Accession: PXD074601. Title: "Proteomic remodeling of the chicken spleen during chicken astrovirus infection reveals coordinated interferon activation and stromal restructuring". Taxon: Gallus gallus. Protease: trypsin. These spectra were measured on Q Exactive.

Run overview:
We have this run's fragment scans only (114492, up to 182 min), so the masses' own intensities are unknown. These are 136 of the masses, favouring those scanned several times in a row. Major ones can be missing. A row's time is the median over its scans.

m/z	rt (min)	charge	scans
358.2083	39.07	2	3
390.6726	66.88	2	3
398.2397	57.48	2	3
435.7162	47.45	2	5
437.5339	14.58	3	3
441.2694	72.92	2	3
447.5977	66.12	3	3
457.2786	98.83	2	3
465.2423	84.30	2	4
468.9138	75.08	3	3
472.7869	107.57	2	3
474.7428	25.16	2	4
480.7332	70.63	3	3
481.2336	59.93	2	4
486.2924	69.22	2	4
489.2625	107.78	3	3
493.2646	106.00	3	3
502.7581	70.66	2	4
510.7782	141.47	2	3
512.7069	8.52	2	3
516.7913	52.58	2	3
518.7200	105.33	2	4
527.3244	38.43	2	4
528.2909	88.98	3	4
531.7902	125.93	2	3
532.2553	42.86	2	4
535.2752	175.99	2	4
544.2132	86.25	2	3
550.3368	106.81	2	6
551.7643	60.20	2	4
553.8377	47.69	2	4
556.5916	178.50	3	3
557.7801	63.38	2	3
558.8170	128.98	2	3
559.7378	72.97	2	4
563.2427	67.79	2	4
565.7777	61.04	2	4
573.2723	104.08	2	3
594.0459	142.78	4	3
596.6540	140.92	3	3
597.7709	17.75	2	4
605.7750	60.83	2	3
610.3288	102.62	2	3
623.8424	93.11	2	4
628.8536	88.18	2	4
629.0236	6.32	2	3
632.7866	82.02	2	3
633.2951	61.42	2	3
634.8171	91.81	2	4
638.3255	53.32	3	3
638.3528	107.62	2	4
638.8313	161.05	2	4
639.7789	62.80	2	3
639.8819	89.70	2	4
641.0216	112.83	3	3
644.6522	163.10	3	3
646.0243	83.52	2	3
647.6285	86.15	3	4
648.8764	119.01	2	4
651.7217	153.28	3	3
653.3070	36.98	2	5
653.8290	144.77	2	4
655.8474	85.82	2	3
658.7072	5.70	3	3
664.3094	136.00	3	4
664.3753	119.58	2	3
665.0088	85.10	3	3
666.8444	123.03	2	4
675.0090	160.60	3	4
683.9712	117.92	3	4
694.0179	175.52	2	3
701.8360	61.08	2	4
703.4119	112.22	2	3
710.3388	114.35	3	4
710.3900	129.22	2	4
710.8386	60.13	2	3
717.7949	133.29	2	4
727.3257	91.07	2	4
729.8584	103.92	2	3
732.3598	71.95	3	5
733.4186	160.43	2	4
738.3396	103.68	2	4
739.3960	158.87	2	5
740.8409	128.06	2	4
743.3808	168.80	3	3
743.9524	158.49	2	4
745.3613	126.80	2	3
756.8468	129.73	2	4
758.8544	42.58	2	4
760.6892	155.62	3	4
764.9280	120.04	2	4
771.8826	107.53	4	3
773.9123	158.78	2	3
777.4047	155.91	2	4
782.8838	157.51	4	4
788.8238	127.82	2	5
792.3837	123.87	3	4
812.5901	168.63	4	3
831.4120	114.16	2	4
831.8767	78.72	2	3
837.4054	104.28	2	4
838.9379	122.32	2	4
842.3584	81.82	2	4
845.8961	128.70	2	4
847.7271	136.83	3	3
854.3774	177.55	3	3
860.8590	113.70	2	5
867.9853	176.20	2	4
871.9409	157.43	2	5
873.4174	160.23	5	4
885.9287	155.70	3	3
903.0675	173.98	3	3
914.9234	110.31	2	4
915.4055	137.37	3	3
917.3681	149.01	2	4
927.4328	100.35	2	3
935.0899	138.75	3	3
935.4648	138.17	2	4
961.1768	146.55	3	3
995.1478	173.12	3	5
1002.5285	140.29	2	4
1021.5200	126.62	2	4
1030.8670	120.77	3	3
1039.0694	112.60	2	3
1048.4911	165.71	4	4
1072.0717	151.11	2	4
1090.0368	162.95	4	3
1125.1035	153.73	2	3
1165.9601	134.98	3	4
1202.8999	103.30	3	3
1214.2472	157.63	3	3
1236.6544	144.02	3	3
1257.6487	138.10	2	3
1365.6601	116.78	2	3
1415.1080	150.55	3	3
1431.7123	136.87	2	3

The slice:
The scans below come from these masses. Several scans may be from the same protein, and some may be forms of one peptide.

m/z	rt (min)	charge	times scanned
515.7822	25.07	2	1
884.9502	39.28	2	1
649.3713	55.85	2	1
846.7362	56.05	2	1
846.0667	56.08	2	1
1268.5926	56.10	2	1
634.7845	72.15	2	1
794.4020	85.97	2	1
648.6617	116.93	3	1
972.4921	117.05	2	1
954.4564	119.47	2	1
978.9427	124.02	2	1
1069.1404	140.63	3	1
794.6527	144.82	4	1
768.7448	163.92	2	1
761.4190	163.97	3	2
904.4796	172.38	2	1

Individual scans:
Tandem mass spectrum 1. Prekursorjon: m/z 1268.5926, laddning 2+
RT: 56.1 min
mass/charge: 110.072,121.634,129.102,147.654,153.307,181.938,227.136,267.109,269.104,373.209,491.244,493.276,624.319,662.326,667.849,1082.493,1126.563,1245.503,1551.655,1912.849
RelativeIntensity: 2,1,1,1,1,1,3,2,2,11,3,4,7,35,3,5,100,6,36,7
Annotated peaks: y3 (373.209); y11 (1245.503); y17 (1912.849); b4 (493.276); b5 (624.319); b19++ (1082.493); y1-H2O (129.102); Imm-H (110.072)
Rank 1: ILEHMPVTNQKPDTDEAEDPEK, 60%

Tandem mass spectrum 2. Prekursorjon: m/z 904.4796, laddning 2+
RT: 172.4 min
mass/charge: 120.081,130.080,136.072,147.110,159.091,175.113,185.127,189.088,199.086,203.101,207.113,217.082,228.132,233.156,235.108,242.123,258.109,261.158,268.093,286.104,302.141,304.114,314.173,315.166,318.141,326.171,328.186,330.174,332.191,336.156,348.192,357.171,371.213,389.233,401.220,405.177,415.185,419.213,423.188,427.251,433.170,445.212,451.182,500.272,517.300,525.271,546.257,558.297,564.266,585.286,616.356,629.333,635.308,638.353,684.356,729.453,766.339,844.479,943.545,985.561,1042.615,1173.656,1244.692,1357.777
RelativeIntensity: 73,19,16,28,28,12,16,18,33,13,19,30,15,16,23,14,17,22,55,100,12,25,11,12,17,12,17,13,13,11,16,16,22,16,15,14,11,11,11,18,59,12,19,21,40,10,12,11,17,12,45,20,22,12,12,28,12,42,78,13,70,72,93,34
Annotated peaks: y1 (147.110); y4 (517.300); y6 (729.453); y7 (844.479); y8 (943.545); y9 (1042.615); y10 (1173.656); y11 (1244.692); y12 (1357.777); b2 (217.082); b3 (304.114); b4 (451.182); b5 (564.266); b6 (635.308); b7 (766.339); y4-NH3 (500.272); b3-H2O (286.104); b4-H2O (433.170); b5-H2O (546.257); a2 (189.088); a4 (423.188); int(LA) (185.127); int(SF-CO) (207.113); int(VQ) (228.132); int(SF) (235.108); int(QE) (258.109); int(FL) (261.158); int(VVD) (314.173); int(VDI) (328.186); int(TSF) (336.156); int(SFL) (348.192); int(AMVV) (401.220); int(MVVD) (445.212); Imm-F (120.081)
Rank 1: DTSFLAMVVDIVQELK, 99%

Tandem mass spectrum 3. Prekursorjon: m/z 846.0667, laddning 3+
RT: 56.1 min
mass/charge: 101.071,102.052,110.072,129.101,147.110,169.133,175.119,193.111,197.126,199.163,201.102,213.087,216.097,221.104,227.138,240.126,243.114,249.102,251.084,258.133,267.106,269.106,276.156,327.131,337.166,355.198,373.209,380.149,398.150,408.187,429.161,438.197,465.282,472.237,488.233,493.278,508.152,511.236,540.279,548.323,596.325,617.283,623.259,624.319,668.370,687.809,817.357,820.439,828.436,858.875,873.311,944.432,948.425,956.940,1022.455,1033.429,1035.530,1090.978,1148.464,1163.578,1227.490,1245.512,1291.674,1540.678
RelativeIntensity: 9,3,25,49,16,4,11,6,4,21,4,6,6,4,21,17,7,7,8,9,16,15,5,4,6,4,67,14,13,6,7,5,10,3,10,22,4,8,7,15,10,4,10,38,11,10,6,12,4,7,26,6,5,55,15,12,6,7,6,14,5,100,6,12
Annotated peaks: y1 (147.110); y2 (276.156); y3 (373.209); y4 (488.233); y5 (617.283); y7 (817.357); y9 (1033.429); y10 (1148.464); y11 (1245.512); y11++ (623.259); y15++ (858.875); y17++ (956.940); y18++ (1022.455); y19++ (1090.978); b4 (493.278); b5 (624.319); b7 (820.439); b9 (1035.530); b10 (1163.578); b11 (1291.674); y1-H2O (129.101); y3-H2O (355.198); y11-H2O (1227.490); y17-NH3++ (948.425); a4 (465.282); a5 (596.325); int(PD) (213.087); int(TN) (216.097); int(HM) (269.106); int(EHM) (398.150); int(PDTD) (429.161); int(LEHM) (511.236); int(PVTNQ) (540.279); int(PVTNQK) (668.370); Imm-Q (101.071); Imm-H (110.072)
Rank 1: ILEHMPVTNQKPDTDEAEDPEK, 99%

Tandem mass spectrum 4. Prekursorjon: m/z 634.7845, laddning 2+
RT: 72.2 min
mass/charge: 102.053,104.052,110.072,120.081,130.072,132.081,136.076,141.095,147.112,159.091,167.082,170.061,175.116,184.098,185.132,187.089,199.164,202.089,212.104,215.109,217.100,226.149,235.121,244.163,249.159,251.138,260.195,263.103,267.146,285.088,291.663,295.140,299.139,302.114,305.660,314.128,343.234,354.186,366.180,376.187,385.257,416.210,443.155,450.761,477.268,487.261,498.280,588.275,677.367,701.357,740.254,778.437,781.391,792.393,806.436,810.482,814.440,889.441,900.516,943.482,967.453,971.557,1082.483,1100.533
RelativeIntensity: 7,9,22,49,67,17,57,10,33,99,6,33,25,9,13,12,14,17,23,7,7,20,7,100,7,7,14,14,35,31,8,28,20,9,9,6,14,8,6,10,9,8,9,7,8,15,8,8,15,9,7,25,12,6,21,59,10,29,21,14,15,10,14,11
Annotated peaks: y1 (147.112); y2 (244.163); y3 (343.234); y7 (781.391); y9 (967.453); y10 (1082.483); b2 (302.114); b2-NH3 (285.088); Imm-M (104.052); Imm-Y (136.076); Imm-W (159.091)
Rank 1: WN[+0.9840]GEGSMYVPK, 99%

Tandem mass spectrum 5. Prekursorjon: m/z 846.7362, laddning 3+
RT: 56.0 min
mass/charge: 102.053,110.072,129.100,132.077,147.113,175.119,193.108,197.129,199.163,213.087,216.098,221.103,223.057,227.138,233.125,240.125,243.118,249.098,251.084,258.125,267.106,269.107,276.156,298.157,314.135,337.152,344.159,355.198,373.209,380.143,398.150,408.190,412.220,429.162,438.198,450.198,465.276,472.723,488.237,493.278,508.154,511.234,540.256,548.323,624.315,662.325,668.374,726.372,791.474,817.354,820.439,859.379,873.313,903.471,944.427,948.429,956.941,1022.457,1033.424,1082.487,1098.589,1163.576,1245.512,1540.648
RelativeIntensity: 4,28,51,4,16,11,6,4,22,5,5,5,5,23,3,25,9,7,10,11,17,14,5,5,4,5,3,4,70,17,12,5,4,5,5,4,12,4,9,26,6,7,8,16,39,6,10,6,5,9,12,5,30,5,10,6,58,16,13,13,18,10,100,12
Annotated peaks: y1 (147.113); y2 (276.156); y3 (373.209); y4 (488.237); y7 (817.354); y9 (1033.424); y11 (1245.512); y17++ (956.941); y18++ (1022.457); b4 (493.278); b5 (624.315); b7 (820.439); b10 (1163.576); b19++ (1082.487); y3-H2O (355.198); y17-NH3++ (948.429); b8-H2O (903.471); int(PV) (197.129); int(PD) (213.087); int(TN) (216.098); int(HM) (269.107); int(PDT) (314.135); int(TNQ) (344.159); int(EHM) (398.150); int(PVTN) (412.220); int(PDTD) (429.162); int(LEHM) (511.234); int(PVTNQK) (668.374); Imm-H (110.072)
Rank 1: ILEHMPVTNQKPDTDEAEDPEK as its M+2 isotope, 99%

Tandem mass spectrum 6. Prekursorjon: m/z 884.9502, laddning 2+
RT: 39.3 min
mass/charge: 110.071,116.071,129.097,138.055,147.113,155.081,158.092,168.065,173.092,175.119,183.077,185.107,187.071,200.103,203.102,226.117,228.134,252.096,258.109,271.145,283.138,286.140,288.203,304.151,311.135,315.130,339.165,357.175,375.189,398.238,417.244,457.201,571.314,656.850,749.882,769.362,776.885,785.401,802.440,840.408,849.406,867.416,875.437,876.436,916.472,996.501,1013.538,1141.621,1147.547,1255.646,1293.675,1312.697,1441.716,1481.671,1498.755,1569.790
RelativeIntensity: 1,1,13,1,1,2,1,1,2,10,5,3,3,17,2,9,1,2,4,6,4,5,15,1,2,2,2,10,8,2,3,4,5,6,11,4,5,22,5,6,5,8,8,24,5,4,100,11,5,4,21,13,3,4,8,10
Annotated peaks: y1 (175.119); y2 (288.203); y3 (417.244); y7 (802.440); y8 (916.472); y9 (1013.538); y10 (1141.621); y10++ (571.314); y12 (1312.697); y12++ (656.850); y13 (1441.716); y14 (1498.755); y14++ (749.882); y15 (1569.790); y15++ (785.401); b2 (200.103); b3 (271.145); b5 (457.201); b15 (1481.671); y1-NH3 (158.092); y9-NH3 (996.501); y15-NH3++ (776.885); b2-NH3 (183.077); b4-NH3 (311.135); precursor-NH3++ (876.436); int(GE) (187.071); int(NL) (228.134); int(AGE) (258.109); int(AGEG) (315.130); int(NLE-H2O) (339.165); int(NLE) (357.175)
Rank 1: AQAGEGNKPNSANLELR, 99%

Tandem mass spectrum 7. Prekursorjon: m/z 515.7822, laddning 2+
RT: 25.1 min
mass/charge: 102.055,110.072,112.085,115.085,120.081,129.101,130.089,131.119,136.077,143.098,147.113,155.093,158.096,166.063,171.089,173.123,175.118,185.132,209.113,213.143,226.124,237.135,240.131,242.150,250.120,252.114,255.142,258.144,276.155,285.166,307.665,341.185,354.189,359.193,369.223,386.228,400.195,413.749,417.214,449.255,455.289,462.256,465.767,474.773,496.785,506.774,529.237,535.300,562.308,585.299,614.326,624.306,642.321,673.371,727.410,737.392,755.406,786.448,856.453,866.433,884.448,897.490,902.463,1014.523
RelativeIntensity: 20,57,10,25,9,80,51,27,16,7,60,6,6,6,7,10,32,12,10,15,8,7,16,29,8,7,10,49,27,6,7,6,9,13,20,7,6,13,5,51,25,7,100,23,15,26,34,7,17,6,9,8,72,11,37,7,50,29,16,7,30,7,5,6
Annotated peaks: y1 (147.113); y2 (276.155); b2 (285.166); b3 (400.195); b4 (529.237); b5 (642.321); b6 (755.406); b7 (884.448); y1-H2O (129.101); y1-NH3 (130.089); y2-H2O (258.144); b5-H2O (624.306); b6-H2O (737.392); b7-H2O (866.433); a5 (614.326); a6 (727.410); a7 (856.453); precursor-H2O++ (506.774); Imm-E (102.055)
Rank 1: QRDELIEK, 99%

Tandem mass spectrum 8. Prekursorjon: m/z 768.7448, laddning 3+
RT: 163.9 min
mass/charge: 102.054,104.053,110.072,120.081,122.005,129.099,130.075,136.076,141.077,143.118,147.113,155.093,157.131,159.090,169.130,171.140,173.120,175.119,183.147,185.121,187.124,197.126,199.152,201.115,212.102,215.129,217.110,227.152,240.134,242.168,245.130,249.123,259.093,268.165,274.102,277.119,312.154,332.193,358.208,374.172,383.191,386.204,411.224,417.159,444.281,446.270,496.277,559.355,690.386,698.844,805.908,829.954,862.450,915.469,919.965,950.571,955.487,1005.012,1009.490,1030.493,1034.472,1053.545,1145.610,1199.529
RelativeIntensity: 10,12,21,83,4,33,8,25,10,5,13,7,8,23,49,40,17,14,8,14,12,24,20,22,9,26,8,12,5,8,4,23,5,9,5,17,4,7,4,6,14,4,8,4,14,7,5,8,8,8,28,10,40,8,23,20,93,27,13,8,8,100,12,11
Annotated peaks: y1 (175.119); y4 (446.270); y5 (559.355); y12++ (698.844); y14++ (805.908); y15++ (862.450); y16++ (919.965); y17++ (955.487); y18++ (1005.012); y19++ (1053.545); y4-NH3++ (215.129); int(VP) (197.126); int(PN) (212.102); int(PVA) (268.165); int(PVAD) (383.191); int(PVADI) (496.277); Imm-E (102.054); Imm-F (120.081)
Rank 1: VVPVADIITPNQFEAELLTGR and a sodium ion in place of a proton (+21.982 Da), position not fixed by the fragments, 90%

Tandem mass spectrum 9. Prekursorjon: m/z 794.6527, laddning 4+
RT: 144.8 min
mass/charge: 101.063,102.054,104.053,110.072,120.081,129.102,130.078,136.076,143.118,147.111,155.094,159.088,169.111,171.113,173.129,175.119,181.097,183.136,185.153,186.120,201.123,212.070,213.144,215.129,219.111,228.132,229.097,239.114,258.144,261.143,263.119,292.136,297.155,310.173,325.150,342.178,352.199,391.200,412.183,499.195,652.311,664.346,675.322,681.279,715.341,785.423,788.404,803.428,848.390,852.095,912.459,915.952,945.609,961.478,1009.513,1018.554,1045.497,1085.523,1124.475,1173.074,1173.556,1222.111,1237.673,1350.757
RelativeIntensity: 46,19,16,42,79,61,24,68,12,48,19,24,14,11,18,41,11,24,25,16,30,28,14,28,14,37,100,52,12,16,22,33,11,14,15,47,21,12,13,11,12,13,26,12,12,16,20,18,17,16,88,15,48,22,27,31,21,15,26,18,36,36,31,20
Annotated peaks: y1 (175.119); y3+++ (159.088); y5 (675.322); y6 (788.404); y8 (1045.497); y19++ (1173.074); y22+++ (912.459); b2 (229.097); b3 (342.178); b2-NH3 (212.070); b3-NH3 (325.150); b6-NH3 (715.341); int(VYQ) (391.200); Imm-E (102.054); Imm-H (110.072); Imm-Y (136.076)
Rank 1: NNLVYQVDTLKDVIEEKEEQIAEYHR, 90%

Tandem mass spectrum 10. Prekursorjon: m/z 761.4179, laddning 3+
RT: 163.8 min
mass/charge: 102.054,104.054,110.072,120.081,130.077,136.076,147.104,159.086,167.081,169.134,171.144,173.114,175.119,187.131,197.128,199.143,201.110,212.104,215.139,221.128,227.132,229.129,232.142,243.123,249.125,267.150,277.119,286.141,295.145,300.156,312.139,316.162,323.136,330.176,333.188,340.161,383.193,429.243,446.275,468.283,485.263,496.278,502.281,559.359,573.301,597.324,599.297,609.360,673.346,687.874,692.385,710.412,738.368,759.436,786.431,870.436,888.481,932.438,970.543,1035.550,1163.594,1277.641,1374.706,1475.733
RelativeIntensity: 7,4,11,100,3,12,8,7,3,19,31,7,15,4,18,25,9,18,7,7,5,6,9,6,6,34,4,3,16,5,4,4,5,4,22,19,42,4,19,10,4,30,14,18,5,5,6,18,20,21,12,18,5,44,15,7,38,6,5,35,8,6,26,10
Against scan 8, this peptide measures about 21.98 Da lighter. Shared peaks include scan 8's y1, y4 and y5.
Annotated peaks: y1 (175.119); y2 (232.142); y3 (333.188); y4 (446.275); y5 (559.359); y7 (759.436); y8 (888.481); y9 (1035.550); y10 (1163.594); y11 (1277.641); y12 (1374.706); y13 (1475.733); y13++ (738.368); b2 (199.143); y3-NH3 (316.162); y4-NH3 (429.243); y10-H2O++ (573.301); int(VP-CO) (169.134); int(VP) (197.128); int(PN) (212.104); int(IT) (215.139); int(FE-CO) (249.125); int(FE) (277.119); int(VAD) (286.141); int(ADI) (300.156); int(PNQ) (340.161); int(PVAD) (383.193); int(PVADI) (496.278); int(PVADII) (609.360); Imm-E (102.054); Imm-F (120.081)
Rank 1: VVPVADIITPNQFEAELLTGR, 99%

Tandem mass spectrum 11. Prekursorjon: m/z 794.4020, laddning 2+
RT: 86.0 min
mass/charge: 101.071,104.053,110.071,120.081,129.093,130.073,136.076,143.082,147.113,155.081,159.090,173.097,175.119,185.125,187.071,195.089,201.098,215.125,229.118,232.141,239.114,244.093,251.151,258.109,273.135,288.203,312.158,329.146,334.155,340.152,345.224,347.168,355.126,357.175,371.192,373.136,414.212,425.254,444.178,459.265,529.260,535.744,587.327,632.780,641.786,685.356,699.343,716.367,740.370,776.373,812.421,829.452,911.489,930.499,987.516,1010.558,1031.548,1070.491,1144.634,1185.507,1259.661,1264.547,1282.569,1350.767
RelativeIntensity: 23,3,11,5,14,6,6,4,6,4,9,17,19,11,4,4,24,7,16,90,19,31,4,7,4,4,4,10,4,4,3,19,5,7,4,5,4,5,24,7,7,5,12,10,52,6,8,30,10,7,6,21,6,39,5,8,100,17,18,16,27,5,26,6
Annotated peaks: y1 (175.119); y2 (232.141); y3 (345.224); y4 (459.265); y5 (587.327); y6 (716.367); y7 (829.452); y8 (930.499); y9 (1031.548); y10 (1144.634); y11 (1259.661); b3 (329.146); b4 (444.178); y6-NH3 (699.343); y7-NH3 (812.421); y12-H2O++ (685.356); int(DI) (229.118); int(QD) (244.093); int(EQ) (258.109); int(EQD-H2O) (355.126); int(QDI) (357.175); int(LEQ) (371.192); int(EQD) (373.136); Imm-Q (101.071)
Rank 1: AEQDITTLEQNIGR, 99%

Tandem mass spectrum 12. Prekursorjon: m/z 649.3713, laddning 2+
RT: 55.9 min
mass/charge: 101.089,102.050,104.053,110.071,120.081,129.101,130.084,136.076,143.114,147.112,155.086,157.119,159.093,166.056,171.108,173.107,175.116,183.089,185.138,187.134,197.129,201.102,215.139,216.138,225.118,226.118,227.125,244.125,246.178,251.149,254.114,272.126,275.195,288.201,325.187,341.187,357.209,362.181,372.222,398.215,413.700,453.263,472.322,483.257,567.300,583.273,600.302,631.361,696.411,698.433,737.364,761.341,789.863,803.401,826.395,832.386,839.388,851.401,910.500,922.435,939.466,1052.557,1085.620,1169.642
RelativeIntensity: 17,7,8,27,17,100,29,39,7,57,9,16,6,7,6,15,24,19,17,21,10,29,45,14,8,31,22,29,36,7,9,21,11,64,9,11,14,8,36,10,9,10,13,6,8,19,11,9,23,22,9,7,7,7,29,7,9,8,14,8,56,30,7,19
Annotated peaks: y1 (147.112); y2 (246.178); y6 (698.433); y10 (1169.642); b2 (244.125); b3 (357.209); b5 (600.302); b7 (826.395); b7++ (413.700); b8 (939.466); b9 (1052.557); y1-H2O (129.101); y1-NH3 (130.084); b2-H2O (226.118); b5-NH3 (583.273); b8-NH3 (922.435); b10-H2O++ (567.300); a2 (216.138)
Rank 1: KDIENPEIIVK, 99%

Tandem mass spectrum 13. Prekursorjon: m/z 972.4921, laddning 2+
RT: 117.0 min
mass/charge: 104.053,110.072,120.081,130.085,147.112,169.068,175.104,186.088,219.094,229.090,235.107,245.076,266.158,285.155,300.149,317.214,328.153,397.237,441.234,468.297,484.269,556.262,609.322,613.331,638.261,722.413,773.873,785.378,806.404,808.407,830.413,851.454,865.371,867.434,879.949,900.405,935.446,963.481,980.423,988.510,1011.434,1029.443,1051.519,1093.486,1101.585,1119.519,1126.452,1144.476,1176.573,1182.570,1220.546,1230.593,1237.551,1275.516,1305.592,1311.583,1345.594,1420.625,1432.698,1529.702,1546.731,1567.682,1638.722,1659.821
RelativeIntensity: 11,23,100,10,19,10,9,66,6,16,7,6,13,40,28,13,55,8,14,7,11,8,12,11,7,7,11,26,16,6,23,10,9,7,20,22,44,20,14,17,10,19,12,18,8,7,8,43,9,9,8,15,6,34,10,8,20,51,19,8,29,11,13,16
Annotated peaks: y1 (147.112); y3 (317.214); y5 (609.322); y6 (722.413); y7 (851.454); y8 (988.510); y9 (1101.585); y12 (1432.698); y13 (1546.731); y13++ (773.873); y14 (1659.821); y14++ (830.413); y15++ (879.949); b2 (186.088); b3 (285.155); y1-NH3 (130.085); y13-NH3 (1529.702); precursor-H2O++ (963.481); Imm-H (110.072)
Rank 1: GQVLNSDELHELYEGLK, 99%

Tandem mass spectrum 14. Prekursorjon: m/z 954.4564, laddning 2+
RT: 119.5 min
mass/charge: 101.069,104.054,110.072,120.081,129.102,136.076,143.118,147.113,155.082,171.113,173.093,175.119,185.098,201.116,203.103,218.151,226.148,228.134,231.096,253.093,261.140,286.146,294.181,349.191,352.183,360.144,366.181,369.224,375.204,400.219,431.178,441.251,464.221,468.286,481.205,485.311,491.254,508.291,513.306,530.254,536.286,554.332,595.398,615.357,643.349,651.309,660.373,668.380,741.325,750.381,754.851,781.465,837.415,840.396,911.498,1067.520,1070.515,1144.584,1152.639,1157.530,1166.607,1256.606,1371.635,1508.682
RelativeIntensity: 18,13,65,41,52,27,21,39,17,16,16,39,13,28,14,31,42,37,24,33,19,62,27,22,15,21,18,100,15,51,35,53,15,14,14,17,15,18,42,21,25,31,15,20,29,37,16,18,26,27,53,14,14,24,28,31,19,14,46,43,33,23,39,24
Annotated peaks: y1 (147.113); y2 (218.151); y3 (349.191); y4 (464.221); y6 (741.325); y7 (840.396); y9 (1070.515); y10 (1157.530); y11 (1256.606); y12 (1371.635); y13 (1508.682); y13++ (754.851); b2 (171.113); b5 (536.286); b6 (651.309); b7 (750.381); b8 (837.415); b10 (1067.520); b11 (1166.607); y1-H2O (129.102); a2 (143.118); a5 (508.291); int(DIH) (366.181); int(DIHD) (481.205); Imm-M (104.054); Imm-H (110.072); Imm-Y (136.076)
Rank 1: GIDIHDVSMVVNYDMAK as its M+1 isotope, 99%

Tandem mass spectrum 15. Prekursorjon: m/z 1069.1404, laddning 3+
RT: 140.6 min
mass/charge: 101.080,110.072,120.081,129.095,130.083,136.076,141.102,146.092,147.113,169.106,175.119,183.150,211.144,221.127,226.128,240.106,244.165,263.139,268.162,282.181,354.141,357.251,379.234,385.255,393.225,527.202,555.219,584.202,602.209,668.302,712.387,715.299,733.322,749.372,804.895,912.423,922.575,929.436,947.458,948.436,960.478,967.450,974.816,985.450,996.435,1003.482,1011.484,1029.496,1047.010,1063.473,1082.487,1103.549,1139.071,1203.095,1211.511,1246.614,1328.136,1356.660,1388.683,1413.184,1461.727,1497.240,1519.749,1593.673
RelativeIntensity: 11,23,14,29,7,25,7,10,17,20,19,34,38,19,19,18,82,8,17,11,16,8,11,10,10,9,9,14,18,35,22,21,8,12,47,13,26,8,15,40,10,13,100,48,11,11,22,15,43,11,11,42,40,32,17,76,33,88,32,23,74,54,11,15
Against scan 4, the neutral mass is about 1936.84 Da heavier. Recurring here: scan 4's y1, y2, y9 and y10.
Annotated peaks: y1 (147.113); y2 (244.165); y9 (967.450); y10 (1082.487); y17++ (948.436); y21++ (1211.511); b8 (947.458); b3-NH3 (354.141); b5-NH3 (555.219); b6-NH3 (668.302); b8-H2O (929.436); b9-NH3 (1029.496); precursor-NH3+++ (1063.473); Imm-Y (136.076)
Rank 1: QQNSNLVYVC[+45.9877]DPVMGDKWN[+0.9840]GEGSMYVPK, 85%

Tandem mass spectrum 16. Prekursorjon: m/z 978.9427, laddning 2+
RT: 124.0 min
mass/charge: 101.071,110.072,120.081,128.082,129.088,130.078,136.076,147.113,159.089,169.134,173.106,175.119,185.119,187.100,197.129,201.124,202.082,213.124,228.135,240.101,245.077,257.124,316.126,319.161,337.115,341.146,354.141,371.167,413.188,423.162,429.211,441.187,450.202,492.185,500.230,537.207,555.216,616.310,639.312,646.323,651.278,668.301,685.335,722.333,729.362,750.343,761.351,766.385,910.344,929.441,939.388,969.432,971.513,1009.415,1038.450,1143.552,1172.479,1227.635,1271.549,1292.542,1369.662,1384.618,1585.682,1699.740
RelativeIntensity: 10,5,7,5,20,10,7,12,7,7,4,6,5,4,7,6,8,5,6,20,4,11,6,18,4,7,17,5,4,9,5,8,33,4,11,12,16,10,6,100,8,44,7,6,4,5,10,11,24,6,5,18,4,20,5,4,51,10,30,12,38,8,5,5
Annotated peaks: y1 (147.113); y3 (319.161); y4 (450.202); y6 (646.323); y7 (761.351); y8 (910.344); y9 (1009.415); y10 (1172.479); y11 (1271.549); y12 (1384.618); y15 (1699.740); b2 (257.124); b3 (371.167); b6 (685.335); b2-NH3 (240.101); b3-NH3 (354.141); b5-NH3 (555.216); b6-NH3 (668.301); b7-H2O (766.385); b8-H2O (929.441); b11-H2O (1292.542); a1 (101.071); precursor-H2O++ (969.432); int(PV-CO) (169.134); int(PV) (197.129); int(NS) (202.082); int(NL) (228.135); int(NSN) (316.126); int(NSNL) (429.211); Imm-Y (136.076)
Rank 1: QQNSNLVYVC[+45.9877]DPVMGDK as its M+1 isotope, 99%

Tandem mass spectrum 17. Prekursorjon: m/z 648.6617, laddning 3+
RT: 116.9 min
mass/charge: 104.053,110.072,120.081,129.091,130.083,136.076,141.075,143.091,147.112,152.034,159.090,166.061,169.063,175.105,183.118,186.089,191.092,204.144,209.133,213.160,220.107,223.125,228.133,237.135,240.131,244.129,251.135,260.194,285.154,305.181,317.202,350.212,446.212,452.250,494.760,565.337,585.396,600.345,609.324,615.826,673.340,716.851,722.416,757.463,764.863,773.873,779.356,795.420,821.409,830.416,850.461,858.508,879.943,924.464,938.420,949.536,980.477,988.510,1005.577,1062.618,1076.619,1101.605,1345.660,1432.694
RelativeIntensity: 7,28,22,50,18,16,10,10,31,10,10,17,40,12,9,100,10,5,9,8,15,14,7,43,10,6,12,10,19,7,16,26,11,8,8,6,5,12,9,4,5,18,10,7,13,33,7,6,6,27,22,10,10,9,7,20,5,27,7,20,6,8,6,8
Same neutral mass as scan 13, at another charge and at about the same time. Recurring here: that scan's y5, y6, y8, y9, y12, y13++, y14++ and y15++.
Annotated peaks: y1 (147.112); y2 (260.194); y5 (609.324); y6 (722.416); y8 (988.510); y8++ (494.760); y9 (1101.605); y10++ (615.826); y11 (1345.660); y11++ (673.340); y12 (1432.694); y12++ (716.851); y13++ (773.873); y14++ (830.416); y15++ (879.943); b2 (186.089); b3 (285.154); y13-H2O++ (764.863); y14-H2O++ (821.409); b2-NH3 (169.063); int(VL) (213.160); int(QV) (228.133); Imm-H (110.072); Imm-Y (136.076)
Rank 1: GQVLNSDELHELYEGLK, 99%

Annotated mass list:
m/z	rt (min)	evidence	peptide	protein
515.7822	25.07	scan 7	QRDELIEK	LRRFIP2
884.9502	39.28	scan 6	AQAGEGNKPNSANLELR	PDXK
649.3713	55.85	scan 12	KDIENPEIIVK	PDXK
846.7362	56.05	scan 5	ILEHMPVTNQKPDTDEAEDPEK as its M+2 isotope	RNA helicase (A0A8V0ZPM1)
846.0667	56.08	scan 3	ILEHMPVTNQKPDTDEAEDPEK	RNA helicase (A0A8V0ZPM1)
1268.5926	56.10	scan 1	ILEHMPVTNQKPDTDEAEDPEK (uncertain)	RNA helicase (A0A8V0ZPM1), if the peptide is right
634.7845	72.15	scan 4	WN[+0.9840]GEGSMYVPK	PDXK
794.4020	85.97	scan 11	AEQDITTLEQNIGR	LRRFIP2
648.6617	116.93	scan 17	GQVLNSDELHELYEGLK	PDXK
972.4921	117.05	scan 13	GQVLNSDELHELYEGLK	PDXK
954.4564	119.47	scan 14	GIDIHDVSMVVNYDMAK as its M+1 isotope	RNA helicase (A0A8V0ZPM1)
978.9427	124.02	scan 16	QQNSNLVYVC[+45.9877]DPVMGDK as its M+1 isotope	PDXK
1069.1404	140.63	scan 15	QQNSNLVYVC[+45.9877]DPVMGDKWN[+0.9840]GEGSMYVPK	PDXK
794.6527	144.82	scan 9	NNLVYQVDTLKDVIEEKEEQIAEYHR	LRRFIP2
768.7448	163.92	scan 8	VVPVADIITPNQFEAELLTGR with a sodium ion in place of a proton (+21.982 Da); the site is not settled	PDXK
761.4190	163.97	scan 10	VVPVADIITPNQFEAELLTGR	PDXK
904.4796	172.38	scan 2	DTSFLAMVVDIVQELK	PDXK

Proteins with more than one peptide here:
- Scans 2, 4, 6, 8, 10, 12, 13, 15, 16 and 17: 8 peptides of Pyridoxal kinase (PDXK, A0A8V0YBU4). These scans cover residues 56-72, 89-132, 142-162, 278-294 and 300-310 of its 314 residues.
- Scans 3, 5 and 14: 2 peptides of RNA helicase (LOC121108097, A0A8V0ZPM1). These scans cover residues 639-660 and 800-816 of its 1193 residues. Scan 1 may belong here too.
- Scans 7, 9 and 11: 3 peptides of Leucine-rich repeat flightless-interacting protein 2 (LRRFIP2, A0A8V0YW70). These scans cover residues 327-352, 384-391 and 508-521 of its 589 residues.